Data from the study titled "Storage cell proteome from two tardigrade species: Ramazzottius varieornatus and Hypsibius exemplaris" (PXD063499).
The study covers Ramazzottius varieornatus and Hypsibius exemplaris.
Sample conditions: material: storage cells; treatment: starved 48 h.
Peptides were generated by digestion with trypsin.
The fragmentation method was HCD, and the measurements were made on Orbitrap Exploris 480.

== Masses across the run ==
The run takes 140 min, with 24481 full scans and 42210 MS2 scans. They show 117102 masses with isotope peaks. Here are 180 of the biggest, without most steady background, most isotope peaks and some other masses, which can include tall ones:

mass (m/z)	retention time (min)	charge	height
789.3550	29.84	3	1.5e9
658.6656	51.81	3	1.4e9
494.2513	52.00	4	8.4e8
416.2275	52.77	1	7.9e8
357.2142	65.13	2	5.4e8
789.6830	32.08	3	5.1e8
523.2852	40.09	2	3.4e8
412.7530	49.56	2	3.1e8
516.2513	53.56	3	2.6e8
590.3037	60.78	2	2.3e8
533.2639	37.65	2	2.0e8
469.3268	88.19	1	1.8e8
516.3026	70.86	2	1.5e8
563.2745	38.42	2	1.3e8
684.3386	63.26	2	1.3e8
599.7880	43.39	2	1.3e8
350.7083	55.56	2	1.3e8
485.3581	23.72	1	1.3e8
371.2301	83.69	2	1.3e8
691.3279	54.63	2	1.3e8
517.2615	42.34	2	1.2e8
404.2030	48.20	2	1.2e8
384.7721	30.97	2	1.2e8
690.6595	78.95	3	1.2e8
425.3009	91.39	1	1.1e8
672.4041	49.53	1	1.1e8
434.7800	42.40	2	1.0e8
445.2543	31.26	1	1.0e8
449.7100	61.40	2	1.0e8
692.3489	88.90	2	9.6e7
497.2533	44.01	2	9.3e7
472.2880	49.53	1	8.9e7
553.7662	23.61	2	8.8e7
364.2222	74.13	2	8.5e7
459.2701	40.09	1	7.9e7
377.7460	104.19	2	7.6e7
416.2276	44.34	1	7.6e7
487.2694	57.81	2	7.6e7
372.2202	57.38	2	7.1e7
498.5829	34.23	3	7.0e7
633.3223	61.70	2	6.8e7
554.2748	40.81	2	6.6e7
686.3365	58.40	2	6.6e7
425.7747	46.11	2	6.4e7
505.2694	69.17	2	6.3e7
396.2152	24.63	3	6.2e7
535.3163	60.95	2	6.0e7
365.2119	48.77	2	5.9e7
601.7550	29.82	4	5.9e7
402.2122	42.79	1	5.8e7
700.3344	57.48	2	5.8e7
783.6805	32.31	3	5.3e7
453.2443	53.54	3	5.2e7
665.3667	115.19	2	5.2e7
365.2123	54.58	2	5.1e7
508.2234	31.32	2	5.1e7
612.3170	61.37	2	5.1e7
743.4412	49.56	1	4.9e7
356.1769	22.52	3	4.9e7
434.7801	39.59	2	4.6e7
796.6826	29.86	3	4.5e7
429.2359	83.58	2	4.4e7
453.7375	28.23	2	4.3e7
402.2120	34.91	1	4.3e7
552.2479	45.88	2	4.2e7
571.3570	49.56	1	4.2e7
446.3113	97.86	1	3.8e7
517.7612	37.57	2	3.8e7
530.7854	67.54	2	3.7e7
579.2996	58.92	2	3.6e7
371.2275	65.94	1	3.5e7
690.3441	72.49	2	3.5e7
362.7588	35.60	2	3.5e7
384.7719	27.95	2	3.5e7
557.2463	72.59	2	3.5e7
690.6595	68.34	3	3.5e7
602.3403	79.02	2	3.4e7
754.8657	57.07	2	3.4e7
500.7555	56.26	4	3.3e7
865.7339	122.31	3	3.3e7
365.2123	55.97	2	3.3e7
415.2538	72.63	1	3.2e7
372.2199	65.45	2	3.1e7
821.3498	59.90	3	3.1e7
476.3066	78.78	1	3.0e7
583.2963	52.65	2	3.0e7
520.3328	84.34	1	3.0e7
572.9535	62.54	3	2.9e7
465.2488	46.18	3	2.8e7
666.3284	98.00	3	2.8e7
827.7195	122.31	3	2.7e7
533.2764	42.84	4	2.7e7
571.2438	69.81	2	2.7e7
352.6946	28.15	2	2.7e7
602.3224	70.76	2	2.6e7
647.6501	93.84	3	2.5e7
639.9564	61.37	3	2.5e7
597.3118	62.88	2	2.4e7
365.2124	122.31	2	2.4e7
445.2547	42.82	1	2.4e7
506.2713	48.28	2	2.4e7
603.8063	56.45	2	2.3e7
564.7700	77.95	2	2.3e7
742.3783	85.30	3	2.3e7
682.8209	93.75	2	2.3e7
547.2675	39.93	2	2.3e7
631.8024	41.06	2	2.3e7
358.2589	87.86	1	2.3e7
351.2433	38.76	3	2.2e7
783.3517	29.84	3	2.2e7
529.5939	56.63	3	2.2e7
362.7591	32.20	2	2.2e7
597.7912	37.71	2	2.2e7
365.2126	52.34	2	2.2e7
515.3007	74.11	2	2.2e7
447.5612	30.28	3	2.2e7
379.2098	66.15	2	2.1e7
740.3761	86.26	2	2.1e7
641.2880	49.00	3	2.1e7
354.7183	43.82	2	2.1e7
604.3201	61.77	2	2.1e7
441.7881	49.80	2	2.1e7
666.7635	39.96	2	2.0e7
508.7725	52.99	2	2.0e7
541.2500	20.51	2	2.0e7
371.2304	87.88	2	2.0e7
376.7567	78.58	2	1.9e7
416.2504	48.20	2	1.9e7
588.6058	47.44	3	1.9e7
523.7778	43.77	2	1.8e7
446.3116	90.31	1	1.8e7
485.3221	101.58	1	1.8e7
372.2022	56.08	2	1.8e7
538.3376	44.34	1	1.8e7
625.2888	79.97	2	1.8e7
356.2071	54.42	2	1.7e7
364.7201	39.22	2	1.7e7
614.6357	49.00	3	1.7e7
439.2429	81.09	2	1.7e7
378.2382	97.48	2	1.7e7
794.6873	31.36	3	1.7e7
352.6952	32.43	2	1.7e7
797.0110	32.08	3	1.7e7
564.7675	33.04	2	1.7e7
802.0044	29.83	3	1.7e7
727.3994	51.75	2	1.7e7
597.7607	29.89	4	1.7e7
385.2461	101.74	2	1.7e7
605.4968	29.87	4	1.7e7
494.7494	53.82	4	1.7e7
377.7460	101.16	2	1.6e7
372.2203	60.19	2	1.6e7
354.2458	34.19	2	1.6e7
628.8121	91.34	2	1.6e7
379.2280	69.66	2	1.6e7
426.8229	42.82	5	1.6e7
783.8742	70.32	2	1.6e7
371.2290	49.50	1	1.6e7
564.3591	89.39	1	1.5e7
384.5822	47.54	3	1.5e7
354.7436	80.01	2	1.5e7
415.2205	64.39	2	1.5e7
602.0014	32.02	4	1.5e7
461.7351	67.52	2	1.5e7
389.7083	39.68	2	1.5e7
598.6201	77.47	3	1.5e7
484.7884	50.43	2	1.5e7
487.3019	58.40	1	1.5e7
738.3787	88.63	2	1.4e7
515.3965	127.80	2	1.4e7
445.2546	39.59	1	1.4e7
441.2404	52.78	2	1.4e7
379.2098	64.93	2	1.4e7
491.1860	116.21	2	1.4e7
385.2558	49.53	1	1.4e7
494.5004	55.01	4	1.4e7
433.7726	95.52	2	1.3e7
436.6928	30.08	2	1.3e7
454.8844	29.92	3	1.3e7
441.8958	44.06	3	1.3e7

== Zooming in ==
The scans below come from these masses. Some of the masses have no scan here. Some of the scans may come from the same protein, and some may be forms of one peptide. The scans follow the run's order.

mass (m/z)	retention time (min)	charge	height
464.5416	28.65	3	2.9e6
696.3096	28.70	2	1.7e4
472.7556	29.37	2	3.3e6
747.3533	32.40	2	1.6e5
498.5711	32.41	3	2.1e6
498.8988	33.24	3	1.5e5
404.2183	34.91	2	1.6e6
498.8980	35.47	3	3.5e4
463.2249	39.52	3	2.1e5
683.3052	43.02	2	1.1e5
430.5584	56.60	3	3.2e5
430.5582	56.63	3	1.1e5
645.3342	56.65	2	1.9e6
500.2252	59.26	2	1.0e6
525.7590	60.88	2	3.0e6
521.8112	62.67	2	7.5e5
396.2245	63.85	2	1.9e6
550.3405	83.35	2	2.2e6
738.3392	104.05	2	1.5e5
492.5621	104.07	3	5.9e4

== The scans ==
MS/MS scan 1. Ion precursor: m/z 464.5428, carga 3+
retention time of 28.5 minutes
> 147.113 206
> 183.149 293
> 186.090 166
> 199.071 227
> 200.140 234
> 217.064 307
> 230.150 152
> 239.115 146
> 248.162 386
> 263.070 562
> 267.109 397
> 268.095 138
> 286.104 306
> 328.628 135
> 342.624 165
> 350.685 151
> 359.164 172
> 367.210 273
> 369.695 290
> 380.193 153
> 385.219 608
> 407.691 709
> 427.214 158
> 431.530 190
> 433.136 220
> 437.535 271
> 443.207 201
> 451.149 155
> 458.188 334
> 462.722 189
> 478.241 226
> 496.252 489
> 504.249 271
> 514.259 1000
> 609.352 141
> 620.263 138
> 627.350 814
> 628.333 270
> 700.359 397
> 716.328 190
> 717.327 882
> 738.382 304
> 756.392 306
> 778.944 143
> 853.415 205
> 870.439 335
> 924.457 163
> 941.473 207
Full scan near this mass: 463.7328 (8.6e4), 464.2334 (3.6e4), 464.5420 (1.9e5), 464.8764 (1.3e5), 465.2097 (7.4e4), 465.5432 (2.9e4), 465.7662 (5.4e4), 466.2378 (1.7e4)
Fragment matches:
* 147.113 = y1
* 186.090 = int(AN)
* 199.071 = b2-CH4SO
* 230.150 = y2-H2O
* 239.115 = int(HT)
* 248.162 = y2
* 263.070 = b2
* 267.109 = int(EH)
* 286.104 = b3-CH4SO
* 367.210 = y3-H2O
* 369.695 = y6-H2O^2
* 380.193 = int(LEH)
* 385.219 = y3
* 427.214 = y7-NH3^2
* 433.136 = b4-H2O
* 443.207 = precursor-CH4SO^3
* 451.149 = b4
* 458.188 = b5-CH4SO
* 462.722 = y8-NH3^2
* 496.252 = y4-H2O
* 514.259 = y4
* 627.350 = y5
* 738.382 = y6-H2O
* 756.392 = y6
* 853.415 = y7-NH3
* 870.439 = y7
* 924.457 = y8-NH3
* 941.473 = y8
Sequences that fit: {"M[+15.9949]DSTANELEHTK": "99%"}
From: Protein disulfide-isomerase (BV898_18808, A0A9X6NJJ5)

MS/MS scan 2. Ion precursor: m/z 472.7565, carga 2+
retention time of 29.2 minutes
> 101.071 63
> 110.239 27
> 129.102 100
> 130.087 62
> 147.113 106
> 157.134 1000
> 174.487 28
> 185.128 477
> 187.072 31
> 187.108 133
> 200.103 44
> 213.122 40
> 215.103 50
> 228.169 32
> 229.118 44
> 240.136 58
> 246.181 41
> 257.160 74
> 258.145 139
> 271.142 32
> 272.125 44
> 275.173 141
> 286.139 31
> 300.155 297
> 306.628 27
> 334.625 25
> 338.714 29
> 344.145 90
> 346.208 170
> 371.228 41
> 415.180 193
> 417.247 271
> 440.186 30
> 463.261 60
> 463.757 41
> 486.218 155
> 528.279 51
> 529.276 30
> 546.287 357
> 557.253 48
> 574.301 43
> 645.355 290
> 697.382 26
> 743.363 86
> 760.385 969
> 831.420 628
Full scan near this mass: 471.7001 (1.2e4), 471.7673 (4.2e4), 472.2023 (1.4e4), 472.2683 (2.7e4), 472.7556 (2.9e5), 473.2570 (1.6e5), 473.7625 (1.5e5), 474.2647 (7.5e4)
Fragment matches:
* 101.071 = Q immonium
* 129.102 = y1-H2O
* 130.087 = y1-NH3
* 147.113 = y1
* 157.134 = a2
* 185.128 = b2
* 187.072 = int(AD)
* 187.108 = int(DV-CO)
* 200.103 = int(AQ)
* 215.103 = int(DV)
* 229.118 = int(VE)
* 257.160 = y2-H2O
* 258.145 = y2-NH3
* 271.142 = int(AAQ)
* 272.125 = int(EAA)
* 275.173 = y2
* 286.139 = int(ADV)
* 300.155 = b3
* 344.145 = int(DVE)
* 346.208 = y3
* 415.180 = int(ADVE)
* 417.247 = y4
* 463.757 = precursor-H2O^2
* 528.279 = y5-H2O
* 546.287 = y5
* 645.355 = y6
* 743.363 = y7-NH3
* 760.385 = y7
* 831.420 = y8
Sequences that fit: {"LADVEAAQK": "99%"}
From: Protein disulfide-isomerase (BV898_18808, A0A9X6NJJ5)

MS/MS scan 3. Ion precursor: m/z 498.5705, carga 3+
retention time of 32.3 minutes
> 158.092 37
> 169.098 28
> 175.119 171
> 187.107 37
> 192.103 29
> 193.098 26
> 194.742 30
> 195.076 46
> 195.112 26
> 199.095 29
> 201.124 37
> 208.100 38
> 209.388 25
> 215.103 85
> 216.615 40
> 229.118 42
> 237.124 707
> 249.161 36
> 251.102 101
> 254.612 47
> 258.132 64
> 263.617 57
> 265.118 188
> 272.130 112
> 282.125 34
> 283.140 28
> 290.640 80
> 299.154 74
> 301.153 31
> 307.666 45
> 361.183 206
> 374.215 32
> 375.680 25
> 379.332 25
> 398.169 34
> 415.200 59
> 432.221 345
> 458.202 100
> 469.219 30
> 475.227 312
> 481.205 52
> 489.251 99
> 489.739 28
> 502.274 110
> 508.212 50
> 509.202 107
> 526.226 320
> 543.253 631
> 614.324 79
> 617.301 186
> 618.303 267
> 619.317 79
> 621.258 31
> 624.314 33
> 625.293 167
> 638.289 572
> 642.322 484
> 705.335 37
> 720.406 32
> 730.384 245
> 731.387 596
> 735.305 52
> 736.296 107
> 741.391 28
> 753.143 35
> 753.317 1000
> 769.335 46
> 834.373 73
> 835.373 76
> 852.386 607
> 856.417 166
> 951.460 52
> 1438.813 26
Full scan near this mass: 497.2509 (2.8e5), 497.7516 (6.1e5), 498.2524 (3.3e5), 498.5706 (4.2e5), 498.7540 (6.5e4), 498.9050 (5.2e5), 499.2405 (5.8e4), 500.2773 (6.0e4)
Fragment matches:
* 158.092 = y1-NH3
* 169.098 = b2-NH3
* 175.119 = y1
* 187.107 = int(VD-CO)
* 199.095 = b4-H2O^2
* 208.100 = b4^2
* 215.103 = int(VD)
* 263.617 = b5-NH3^2
* 272.130 = b5^2
* 283.140 = b3-H2O
* 301.153 = b3
* 361.183 = y3
* 398.169 = b4-NH3
* 458.202 = y4-NH3
* 475.227 = y4
* 526.226 = b5-NH3
* 543.253 = b5
* 614.324 = a6
* 621.258 = y5-NH3
* 624.314 = b6-H2O
* 625.293 = b6-NH3
* 638.289 = y5
* 642.322 = b6
* 735.305 = y6-H2O
* 736.296 = y6-NH3
* 741.391 = b7
* 753.317 = y6
* 834.373 = y7-H2O
* 835.373 = y7-H2O isotope
* 852.386 = y7
* 856.417 = b8
* 951.460 = y8
Sequences that fit: {"KGDNQVVDYNGER": "99%"}
From: Protein disulfide-isomerase (BV898_18808, A0A9X6NJJ5)

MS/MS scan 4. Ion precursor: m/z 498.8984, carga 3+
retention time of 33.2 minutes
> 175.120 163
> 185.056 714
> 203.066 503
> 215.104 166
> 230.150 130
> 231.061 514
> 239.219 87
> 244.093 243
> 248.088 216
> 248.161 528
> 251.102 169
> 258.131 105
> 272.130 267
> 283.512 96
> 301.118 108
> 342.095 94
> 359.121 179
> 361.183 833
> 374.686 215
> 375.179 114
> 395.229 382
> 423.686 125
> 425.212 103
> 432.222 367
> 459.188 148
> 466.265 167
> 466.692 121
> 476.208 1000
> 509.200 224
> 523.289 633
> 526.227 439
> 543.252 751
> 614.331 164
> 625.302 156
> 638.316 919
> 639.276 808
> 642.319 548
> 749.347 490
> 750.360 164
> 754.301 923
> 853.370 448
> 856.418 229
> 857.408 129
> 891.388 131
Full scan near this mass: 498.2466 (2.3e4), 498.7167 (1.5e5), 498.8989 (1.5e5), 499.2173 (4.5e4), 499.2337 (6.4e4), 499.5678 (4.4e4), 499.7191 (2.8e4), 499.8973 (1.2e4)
Against scan 3, the neutral mass is about 0.98 Da heavier. The peaks in common include scan 3's b5, b5^2, b6, b8, y1 and y3. Shifted by that mass: that scan's y4 to 476.208, y5 to 639.276, y6 to 754.301, y7 to 853.370.
Fragment matches:
* 175.120 = y1
* 215.104 = int(VD)
* 272.130 = b5^2
* 361.183 = y3
* 459.188 = y4-NH3
* 476.208 = y4
* 526.227 = b5-NH3
* 543.252 = b5
* 639.276 = y5
* 642.319 = b6
* 754.301 = y6
* 853.370 = y7
* 856.418 = b8
Sequences that fit: {"KGDNQVVDYN[+0.9840]GER": "99%"}
From: Protein disulfide-isomerase (BV898_18808, A0A9X6NJJ5)

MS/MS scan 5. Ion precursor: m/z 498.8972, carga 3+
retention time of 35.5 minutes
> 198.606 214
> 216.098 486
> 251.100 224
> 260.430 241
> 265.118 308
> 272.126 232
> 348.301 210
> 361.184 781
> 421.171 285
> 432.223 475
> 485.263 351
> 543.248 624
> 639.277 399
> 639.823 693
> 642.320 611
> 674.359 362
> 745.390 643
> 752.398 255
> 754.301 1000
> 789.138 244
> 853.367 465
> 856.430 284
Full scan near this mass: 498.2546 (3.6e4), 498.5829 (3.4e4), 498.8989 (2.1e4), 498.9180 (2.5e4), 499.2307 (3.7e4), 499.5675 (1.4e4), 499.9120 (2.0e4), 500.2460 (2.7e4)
Same precursor as scan 4, but 2 min later. Shared peaks include that scan's b5, b5^2, b6, b8, y3, y5, y6 and y7.
Fragment matches:
* 272.126 = b5^2
* 361.184 = y3
* 543.248 = b5
* 639.277 = y5
* 642.320 = b6
* 754.301 = y6
* 853.367 = y7
* 856.430 = b8
Sequences that fit: {"KGDNQVVDYN[+0.9840]GER": "85%"}
From: Protein disulfide-isomerase (BV898_18808, A0A9X6NJJ5)

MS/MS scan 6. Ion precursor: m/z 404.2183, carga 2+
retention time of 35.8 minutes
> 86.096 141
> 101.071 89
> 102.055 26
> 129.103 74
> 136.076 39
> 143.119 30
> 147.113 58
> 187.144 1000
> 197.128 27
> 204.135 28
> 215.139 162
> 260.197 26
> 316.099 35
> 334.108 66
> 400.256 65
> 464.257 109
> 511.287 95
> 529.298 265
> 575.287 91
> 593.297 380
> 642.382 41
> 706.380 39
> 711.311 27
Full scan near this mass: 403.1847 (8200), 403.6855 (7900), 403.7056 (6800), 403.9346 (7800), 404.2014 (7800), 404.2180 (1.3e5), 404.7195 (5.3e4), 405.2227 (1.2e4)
Fragment matches:
* 86.096 = L/I immonium
* 102.055 = E immonium
* 129.103 = y1-H2O
* 147.113 = y1
* 187.144 = a2
* 197.128 = b2-H2O
* 215.139 = b2
* 260.197 = y2
* 316.099 = int(EGM[+15.9949]-H2O)
* 334.108 = int(EGM[+15.9949])
* 400.256 = y4-CH4SO
* 464.257 = y4
* 529.298 = y5-CH4SO
* 575.287 = y5-H2O
* 593.297 = y5
* 642.382 = y6-CH4SO
* 706.380 = y6
Sequences that fit: {"TLEGM[+15.9949]LK": "90%"}
From: Protein disulfide-isomerase (BV898_18808, A0A9X6NJJ5)

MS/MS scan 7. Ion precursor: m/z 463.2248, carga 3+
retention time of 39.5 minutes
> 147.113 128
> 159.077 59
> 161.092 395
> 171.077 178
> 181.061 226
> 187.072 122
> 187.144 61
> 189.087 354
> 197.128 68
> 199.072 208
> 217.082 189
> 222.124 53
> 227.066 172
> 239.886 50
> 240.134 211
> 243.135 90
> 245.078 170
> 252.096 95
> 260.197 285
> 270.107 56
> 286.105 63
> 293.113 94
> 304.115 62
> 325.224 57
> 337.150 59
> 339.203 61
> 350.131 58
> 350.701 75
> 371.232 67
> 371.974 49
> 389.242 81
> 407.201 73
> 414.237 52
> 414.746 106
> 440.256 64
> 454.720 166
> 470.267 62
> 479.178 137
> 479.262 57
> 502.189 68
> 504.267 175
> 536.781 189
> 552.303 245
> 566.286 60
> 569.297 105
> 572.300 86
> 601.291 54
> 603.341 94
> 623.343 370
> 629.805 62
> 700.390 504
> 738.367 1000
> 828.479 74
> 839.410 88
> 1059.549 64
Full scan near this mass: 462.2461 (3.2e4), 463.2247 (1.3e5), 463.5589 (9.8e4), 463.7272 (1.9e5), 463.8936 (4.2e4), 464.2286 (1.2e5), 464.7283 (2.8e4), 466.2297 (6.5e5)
Fragment matches:
* 217.082 = a2
* 227.066 = b2-H2O
* 243.135 = y2-H2O
* 245.078 = b2
* 325.224 = int(KPV)
* 350.701 = y6^2
* 414.746 = y7^2
* 470.267 = y8-H2O^2
* 504.267 = y4
* 536.781 = y9^2
* 569.297 = int(PVKDE)
* 572.300 = y10^2
* 603.341 = y5
* 700.390 = y6
* 828.479 = y7
Sequences that fit: {"EDADEKPVKDEL": "98%"}
From: Protein disulfide-isomerase (BV898_18808, A0A9X6NJJ5)

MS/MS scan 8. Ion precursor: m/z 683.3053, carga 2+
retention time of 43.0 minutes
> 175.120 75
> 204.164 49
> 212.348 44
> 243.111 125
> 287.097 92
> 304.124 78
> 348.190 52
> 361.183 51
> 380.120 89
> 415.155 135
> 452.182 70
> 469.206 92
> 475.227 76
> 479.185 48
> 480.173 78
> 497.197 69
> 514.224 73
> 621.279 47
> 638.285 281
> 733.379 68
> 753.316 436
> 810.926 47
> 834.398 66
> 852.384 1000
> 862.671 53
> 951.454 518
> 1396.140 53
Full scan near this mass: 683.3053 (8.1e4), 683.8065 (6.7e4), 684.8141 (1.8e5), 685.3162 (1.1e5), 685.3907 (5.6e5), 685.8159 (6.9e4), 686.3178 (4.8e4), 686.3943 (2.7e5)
Relative to scan 3, the neutral mass is about 128.09 Da lighter. The peaks in common include scan 3's y1, y3, y4, y5, y6, y7 and y8. Moved by the same mass: that scan's b5 to 415.155 (b4 here), b6 to 514.224 (b5 here).
Fragment matches:
* 175.120 = y1
* 243.111 = int(NQ)
* 287.097 = b3
* 361.183 = y3
* 415.155 = b4
* 475.227 = y4
* 497.197 = b5-NH3
* 514.224 = b5
* 638.285 = y5
* 753.316 = y6
* 852.384 = y7
* 951.454 = y8
Sequences that fit: {"GDNQVVDYNGER": "99%"}
From: Protein disulfide-isomerase (BV898_18808, A0A9X6NJJ5)

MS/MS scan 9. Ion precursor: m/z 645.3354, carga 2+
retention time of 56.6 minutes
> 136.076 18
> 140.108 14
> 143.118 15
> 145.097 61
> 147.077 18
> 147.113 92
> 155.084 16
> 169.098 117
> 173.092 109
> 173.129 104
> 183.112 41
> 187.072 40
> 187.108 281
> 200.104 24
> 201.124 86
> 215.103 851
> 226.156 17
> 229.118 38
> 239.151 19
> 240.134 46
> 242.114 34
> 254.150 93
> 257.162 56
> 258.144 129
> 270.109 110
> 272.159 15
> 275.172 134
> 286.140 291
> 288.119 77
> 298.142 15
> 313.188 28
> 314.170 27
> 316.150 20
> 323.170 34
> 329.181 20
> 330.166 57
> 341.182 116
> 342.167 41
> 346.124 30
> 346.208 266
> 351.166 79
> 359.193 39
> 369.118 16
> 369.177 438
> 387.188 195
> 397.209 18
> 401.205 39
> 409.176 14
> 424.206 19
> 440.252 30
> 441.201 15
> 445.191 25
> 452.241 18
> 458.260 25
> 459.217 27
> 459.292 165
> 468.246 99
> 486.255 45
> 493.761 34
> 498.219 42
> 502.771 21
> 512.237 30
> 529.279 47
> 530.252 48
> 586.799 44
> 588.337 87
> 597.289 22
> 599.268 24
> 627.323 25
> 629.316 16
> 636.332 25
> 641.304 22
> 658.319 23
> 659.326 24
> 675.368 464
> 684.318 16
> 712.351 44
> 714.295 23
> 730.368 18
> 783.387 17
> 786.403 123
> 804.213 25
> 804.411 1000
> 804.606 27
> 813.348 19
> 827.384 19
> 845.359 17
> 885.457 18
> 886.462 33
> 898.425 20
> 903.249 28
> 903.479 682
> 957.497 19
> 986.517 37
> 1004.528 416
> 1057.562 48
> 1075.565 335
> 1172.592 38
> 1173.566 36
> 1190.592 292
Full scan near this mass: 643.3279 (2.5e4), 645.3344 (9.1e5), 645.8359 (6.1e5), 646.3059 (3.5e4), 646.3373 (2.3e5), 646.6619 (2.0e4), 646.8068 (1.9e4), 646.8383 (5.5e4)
Fragment matches:
* 145.097 = int(AT-CO)
* 147.113 = y1
* 173.092 = int(AT)
* 173.129 = int(TV-CO)
* 183.112 = int(TV-H2O)
* 187.072 = int(DA)
* 187.108 = a2
* 200.104 = int(AQ)
* 201.124 = int(TV)
* 215.103 = b2
* 229.118 = int(VE)
* 254.150 = int(ATV-H2O)
* 257.162 = y2-H2O
* 258.144 = a3
* 270.109 = int(DAT-H2O)
* 272.159 = int(ATV)
* 275.172 = y2
* 286.140 = b3
* 288.119 = int(DAT)
* 298.142 = int(VES-H2O)
* 313.188 = int(LAQ)
* 314.170 = int(ELA)
* 316.150 = int(VES)
* 329.181 = y3-NH3
* 330.166 = int(TVE)
* 346.124 = int(ESE)
* 346.208 = y3
* 359.193 = a4
* 369.177 = b4-H2O
* 387.188 = b4
* 401.205 = int(ATVE)
* 445.191 = int(VESE)
* 452.241 = y8^2
* 458.260 = a5
* 459.292 = y4
* 468.246 = b5-H2O
* 486.255 = b5
* 493.761 = y9-H2O^2
* 502.771 = y9^2
* 529.279 = y10-H2O^2
* 586.799 = y11-H2O^2
* 588.337 = y5
* 597.289 = b6-H2O
* 636.332 = precursor-H2O^2
* 675.368 = y6
* 684.318 = b7-H2O
* 786.403 = y7-H2O
* 804.411 = y7
* 903.479 = y8
* 986.517 = y9-H2O
* 1004.528 = y9
* 1057.562 = y10-H2O
* 1075.565 = y10
* 1173.566 = y11-NH3
* 1190.592 = y11
Sequences that fit: {"VDATVESELAQK": "99%"}
From: Protein disulfide-isomerase (BV898_18808, A0A9X6NJJ5)

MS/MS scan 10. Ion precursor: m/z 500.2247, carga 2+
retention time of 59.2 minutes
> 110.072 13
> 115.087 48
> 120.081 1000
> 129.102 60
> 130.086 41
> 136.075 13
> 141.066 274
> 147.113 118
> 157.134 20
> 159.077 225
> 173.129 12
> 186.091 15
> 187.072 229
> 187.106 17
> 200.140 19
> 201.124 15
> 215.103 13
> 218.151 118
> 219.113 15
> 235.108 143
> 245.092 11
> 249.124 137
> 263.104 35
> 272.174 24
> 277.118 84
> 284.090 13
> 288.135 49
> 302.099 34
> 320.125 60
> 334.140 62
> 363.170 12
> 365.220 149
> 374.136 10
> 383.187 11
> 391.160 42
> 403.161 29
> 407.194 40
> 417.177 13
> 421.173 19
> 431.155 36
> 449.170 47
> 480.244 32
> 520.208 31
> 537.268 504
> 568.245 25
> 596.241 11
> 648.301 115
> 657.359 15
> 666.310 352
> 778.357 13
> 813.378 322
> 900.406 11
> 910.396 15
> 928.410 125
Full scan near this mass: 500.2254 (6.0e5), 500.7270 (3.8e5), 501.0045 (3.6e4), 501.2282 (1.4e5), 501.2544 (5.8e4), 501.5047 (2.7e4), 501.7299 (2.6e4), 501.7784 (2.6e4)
Fragment matches:
* 120.081 = F immonium
* 129.102 = y1-H2O
* 130.086 = y1-NH3
* 147.113 = y1
* 159.077 = a2
* 187.072 = b2
* 200.140 = y2-H2O
* 201.124 = y2-NH3
* 218.151 = y2
* 219.113 = int(FA)
* 235.108 = int(DF-CO)
* 249.124 = int(FE-CO)
* 263.104 = int(DF)
* 277.118 = int(FE)
* 284.090 = int(EGD-H2O)
* 302.099 = int(EGD)
* 320.125 = int(GDF)
* 334.140 = b3
* 365.220 = y3
* 391.160 = int(GDFA)
* 407.194 = y7^2
* 449.170 = int(DFEG)
* 480.244 = y4
* 520.208 = b5
* 537.268 = y5
* 648.301 = y6-H2O
* 666.310 = y6
* 813.378 = y7
* 910.396 = y8-H2O
* 928.410 = y8
Sequences that fit: {"ADFEGDFAK": "99%"}
From: Protein disulfide-isomerase (BV898_18808, A0A9X6NJJ5)

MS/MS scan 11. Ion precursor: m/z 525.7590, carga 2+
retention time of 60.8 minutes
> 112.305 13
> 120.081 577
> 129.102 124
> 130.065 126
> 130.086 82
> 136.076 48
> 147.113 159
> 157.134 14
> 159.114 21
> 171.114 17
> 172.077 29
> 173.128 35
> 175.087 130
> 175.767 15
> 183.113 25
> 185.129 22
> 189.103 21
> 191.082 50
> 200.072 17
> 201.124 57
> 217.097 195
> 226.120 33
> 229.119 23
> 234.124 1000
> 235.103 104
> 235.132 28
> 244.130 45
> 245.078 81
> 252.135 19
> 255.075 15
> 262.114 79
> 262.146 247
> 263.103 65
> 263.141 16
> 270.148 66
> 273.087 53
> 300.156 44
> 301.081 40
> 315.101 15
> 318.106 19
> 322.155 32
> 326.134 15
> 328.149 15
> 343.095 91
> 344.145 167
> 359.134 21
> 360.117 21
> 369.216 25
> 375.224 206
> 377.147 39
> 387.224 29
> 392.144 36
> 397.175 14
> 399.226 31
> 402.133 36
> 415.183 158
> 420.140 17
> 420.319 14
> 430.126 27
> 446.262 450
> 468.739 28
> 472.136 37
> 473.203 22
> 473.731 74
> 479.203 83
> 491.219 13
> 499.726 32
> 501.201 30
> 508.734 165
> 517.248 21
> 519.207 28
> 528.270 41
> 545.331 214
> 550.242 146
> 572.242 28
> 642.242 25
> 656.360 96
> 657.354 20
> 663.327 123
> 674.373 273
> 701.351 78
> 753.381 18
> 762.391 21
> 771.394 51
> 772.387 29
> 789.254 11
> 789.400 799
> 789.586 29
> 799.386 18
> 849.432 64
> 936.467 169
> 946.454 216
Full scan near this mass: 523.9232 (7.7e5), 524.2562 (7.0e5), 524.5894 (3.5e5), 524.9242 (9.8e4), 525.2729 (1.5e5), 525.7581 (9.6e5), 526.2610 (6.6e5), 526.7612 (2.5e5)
Fragment matches:
* 120.081 = F immonium
* 129.102 = y1-H2O
* 130.086 = y1-NH3
* 147.113 = y1
* 157.134 = int(AL-CO)
* 171.114 = int(VA)
* 185.129 = int(AL)
* 201.124 = int(EV-CO)
* 229.119 = int(EV)
* 234.124 = a2
* 244.130 = y2-H2O
* 245.078 = int(DE)
* 263.103 = int(FD)
* 300.156 = int(EVA)
* 326.134 = int(DEV-H2O)
* 344.145 = int(DEV)
* 359.134 = b3-H2O
* 360.117 = b3-NH3
* 375.224 = y3
* 377.147 = b3
* 392.144 = int(FDE)
* 399.226 = int(VALD)
* 415.183 = int(DEVA)
* 446.262 = y4
* 468.739 = y8^2
* 517.248 = precursor-NH3^2
* 545.331 = y5
* 656.360 = y6-H2O
* 674.373 = y6
* 771.394 = y7-H2O
* 789.400 = y7
* 936.467 = y8
Sequences that fit: {"NFDEVALDK": "99%"}
From: Protein disulfide-isomerase (BV898_18808, A0A9X6NJJ5)

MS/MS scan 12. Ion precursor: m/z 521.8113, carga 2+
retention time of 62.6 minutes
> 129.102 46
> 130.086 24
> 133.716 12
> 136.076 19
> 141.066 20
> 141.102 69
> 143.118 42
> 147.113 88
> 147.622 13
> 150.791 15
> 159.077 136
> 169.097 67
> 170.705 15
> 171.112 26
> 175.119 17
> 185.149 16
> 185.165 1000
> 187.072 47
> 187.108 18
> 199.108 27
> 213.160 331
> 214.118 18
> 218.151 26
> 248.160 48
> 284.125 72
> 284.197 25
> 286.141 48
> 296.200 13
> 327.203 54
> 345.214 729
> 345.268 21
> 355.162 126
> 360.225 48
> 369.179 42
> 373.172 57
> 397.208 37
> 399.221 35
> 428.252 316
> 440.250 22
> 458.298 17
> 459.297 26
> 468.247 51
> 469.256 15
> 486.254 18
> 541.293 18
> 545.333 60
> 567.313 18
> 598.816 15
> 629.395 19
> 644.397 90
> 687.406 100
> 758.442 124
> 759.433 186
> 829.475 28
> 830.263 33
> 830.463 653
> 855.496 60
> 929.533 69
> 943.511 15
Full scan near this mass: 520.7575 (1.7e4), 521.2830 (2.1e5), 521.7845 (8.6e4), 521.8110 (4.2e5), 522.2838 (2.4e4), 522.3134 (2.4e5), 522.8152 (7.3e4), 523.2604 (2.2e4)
Fragment matches:
* 129.102 = y1-H2O
* 130.086 = y1-NH3
* 143.118 = int(VA-CO)
* 147.113 = y1
* 159.077 = int(AD-CO)
* 169.097 = int(VS-H2O)
* 171.112 = int(VA)
* 185.165 = a2
* 187.072 = int(AD)
* 187.108 = int(VS)
* 199.108 = int(PT)
* 213.160 = b2
* 248.160 = y2
* 284.197 = b3
* 286.141 = int(VAD)
* 327.203 = y3-H2O
* 345.214 = y3
* 373.172 = int(ADVS)
* 399.221 = b4
* 458.298 = y4
* 545.333 = y5
* 567.313 = b6-H2O
* 644.397 = y6
* 759.433 = y7
* 830.463 = y8
* 929.533 = y9
Sequences that fit: {"LVADVSIPTK": "99%"}
From: Secretory-abundant heat soluble protein 68234 (SAHS 68234, P0CU42)

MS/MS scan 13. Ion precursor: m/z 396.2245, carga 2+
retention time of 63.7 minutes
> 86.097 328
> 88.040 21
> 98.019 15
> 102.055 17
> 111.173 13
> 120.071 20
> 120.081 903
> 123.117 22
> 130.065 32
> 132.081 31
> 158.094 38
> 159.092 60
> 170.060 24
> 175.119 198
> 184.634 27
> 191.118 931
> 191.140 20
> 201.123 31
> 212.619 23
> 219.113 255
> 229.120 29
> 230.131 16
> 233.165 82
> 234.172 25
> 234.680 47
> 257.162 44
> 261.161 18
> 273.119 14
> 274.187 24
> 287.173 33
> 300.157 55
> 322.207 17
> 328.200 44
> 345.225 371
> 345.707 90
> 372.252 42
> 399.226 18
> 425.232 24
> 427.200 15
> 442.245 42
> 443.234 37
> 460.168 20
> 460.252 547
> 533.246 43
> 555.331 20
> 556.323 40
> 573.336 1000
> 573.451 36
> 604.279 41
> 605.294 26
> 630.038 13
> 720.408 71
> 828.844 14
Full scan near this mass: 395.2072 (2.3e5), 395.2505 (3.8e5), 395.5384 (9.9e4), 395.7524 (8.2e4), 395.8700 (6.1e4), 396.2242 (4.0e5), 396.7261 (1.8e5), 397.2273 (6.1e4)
Fragment matches:
* 86.097 = L/I immonium
* 88.040 = D immonium
* 120.081 = F immonium
* 158.094 = y1-NH3
* 175.119 = y1
* 191.118 = a2
* 201.123 = int(LD-CO)
* 219.113 = b2
* 229.120 = int(LD)
* 233.165 = int(FL-CO)
* 257.162 = y2-NH3
* 261.161 = int(FL)
* 274.187 = y2
* 287.173 = y5^2
* 300.157 = int(LDA)
* 328.200 = y3-NH3
* 345.225 = y3
* 399.226 = int(LDAV)
* 442.245 = y4-H2O
* 460.252 = y4
* 555.331 = y5-H2O
* 573.336 = y5
* 720.408 = y6
Sequences that fit: {"AFLDAVR": "99%"}
From: Protein disulfide-isomerase (BV898_18808, A0A9X6NJJ5)

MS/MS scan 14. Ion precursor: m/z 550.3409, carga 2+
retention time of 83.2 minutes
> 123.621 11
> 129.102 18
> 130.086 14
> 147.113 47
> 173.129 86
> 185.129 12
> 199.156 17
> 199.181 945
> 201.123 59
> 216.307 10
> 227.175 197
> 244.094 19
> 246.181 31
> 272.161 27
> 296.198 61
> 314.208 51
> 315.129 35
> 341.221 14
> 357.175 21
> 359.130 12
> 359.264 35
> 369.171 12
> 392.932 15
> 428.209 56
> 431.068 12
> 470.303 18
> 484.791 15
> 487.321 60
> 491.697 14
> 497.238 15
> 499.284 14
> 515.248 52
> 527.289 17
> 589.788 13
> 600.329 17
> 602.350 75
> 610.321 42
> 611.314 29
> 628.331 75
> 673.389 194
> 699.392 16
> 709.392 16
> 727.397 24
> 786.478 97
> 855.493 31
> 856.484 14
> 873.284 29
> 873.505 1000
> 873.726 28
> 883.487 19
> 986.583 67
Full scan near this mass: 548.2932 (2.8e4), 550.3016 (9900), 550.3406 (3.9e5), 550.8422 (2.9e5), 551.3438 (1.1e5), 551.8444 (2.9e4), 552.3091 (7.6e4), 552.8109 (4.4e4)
Fragment matches:
* 129.102 = y1-H2O
* 130.086 = y1-NH3
* 147.113 = y1
* 173.129 = int(IS-CO)
* 185.129 = int(LA)
* 199.181 = a2
* 201.123 = int(IS)
* 227.175 = b2
* 244.094 = int(DQ)
* 246.181 = y2
* 272.161 = int(SLA)
* 296.198 = b3-H2O
* 314.208 = b3
* 315.129 = int(ADQ)
* 341.221 = int(QLV)
* 357.175 = int(DQL)
* 359.264 = y3
* 484.791 = y9-H2O^2
* 487.321 = y4
* 602.350 = y5
* 673.389 = y6
* 786.478 = y7
* 855.493 = y8-H2O
* 856.484 = y8-NH3
* 873.505 = y8
* 986.583 = y9
Sequences that fit: {"LISLADQLVK": "99%"}
From: Protein disulfide-isomerase (BV898_18808, A0A9X6NJJ5)

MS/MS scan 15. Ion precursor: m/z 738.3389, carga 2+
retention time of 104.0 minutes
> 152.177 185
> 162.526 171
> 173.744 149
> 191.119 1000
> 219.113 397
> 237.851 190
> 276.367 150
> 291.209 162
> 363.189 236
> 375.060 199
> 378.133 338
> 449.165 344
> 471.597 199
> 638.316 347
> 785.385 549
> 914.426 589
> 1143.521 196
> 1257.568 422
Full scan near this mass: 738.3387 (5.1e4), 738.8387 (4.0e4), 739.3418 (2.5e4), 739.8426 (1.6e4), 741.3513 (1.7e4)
Fragment matches:
* 191.119 = a2
* 219.113 = b2
* 363.189 = y3
* 378.133 = int(FDD)
* 449.165 = b4
* 638.316 = y6
* 785.385 = y7
* 914.426 = y8
* 1257.568 = y11
Sequences that fit: {"AFDDIEFGFATDK": "99%"}
From: Protein disulfide-isomerase (BV898_18808, A0A9X6NJJ5)

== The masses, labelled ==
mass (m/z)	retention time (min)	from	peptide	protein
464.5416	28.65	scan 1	M[+15.9949]DSTANELEHTK	Protein disulfide-isomerase (A0A9X6NJJ5)
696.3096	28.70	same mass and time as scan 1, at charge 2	M[+15.9949]DSTANELEHTK	Protein disulfide-isomerase (A0A9X6NJJ5)
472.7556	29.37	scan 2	LADVEAAQK	Protein disulfide-isomerase (A0A9X6NJJ5)
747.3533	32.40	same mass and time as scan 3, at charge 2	KGDNQVVDYNGER	Protein disulfide-isomerase (A0A9X6NJJ5)
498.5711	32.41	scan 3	KGDNQVVDYNGER	Protein disulfide-isomerase (A0A9X6NJJ5)
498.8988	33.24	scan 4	KGDNQVVDYN[+0.9840]GER	Protein disulfide-isomerase (A0A9X6NJJ5)
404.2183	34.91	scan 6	TLEGM[+15.9949]LK	Protein disulfide-isomerase (A0A9X6NJJ5)
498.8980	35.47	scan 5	KGDNQVVDYN[+0.9840]GER	Protein disulfide-isomerase (A0A9X6NJJ5)
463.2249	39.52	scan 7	EDADEKPVKDEL	Protein disulfide-isomerase (A0A9X6NJJ5)
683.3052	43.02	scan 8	GDNQVVDYNGER	Protein disulfide-isomerase (A0A9X6NJJ5)
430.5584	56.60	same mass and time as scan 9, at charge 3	VDATVESELAQK	Protein disulfide-isomerase (A0A9X6NJJ5)
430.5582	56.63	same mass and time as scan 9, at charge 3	VDATVESELAQK	Protein disulfide-isomerase (A0A9X6NJJ5)
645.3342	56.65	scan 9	VDATVESELAQK	Protein disulfide-isomerase (A0A9X6NJJ5)
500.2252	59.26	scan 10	ADFEGDFAK	Protein disulfide-isomerase (A0A9X6NJJ5)
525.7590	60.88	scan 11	NFDEVALDK	Protein disulfide-isomerase (A0A9X6NJJ5)
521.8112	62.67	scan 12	LVADVSIPTK	SAHS 68234
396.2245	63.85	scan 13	AFLDAVR	Protein disulfide-isomerase (A0A9X6NJJ5)
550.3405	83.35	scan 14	LISLADQLVK	Protein disulfide-isomerase (A0A9X6NJJ5)
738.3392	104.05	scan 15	AFDDIEFGFATDK	Protein disulfide-isomerase (A0A9X6NJJ5)
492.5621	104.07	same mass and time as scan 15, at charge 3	AFDDIEFGFATDK	Protein disulfide-isomerase (A0A9X6NJJ5)

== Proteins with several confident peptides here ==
- Scans 1, 2, 3, 4, 5, 6, 7, 8, 9, 10, 11, 13, 14 and 15: 12 peptides of Protein disulfide-isomerase (BV898_18808, A0A9X6NJJ5). These scans cover residues 80-91, 135-143, 166-185, 209-217, 312-321, 371-379, 420-431, 443-462 and 486-497 of its 497 residues.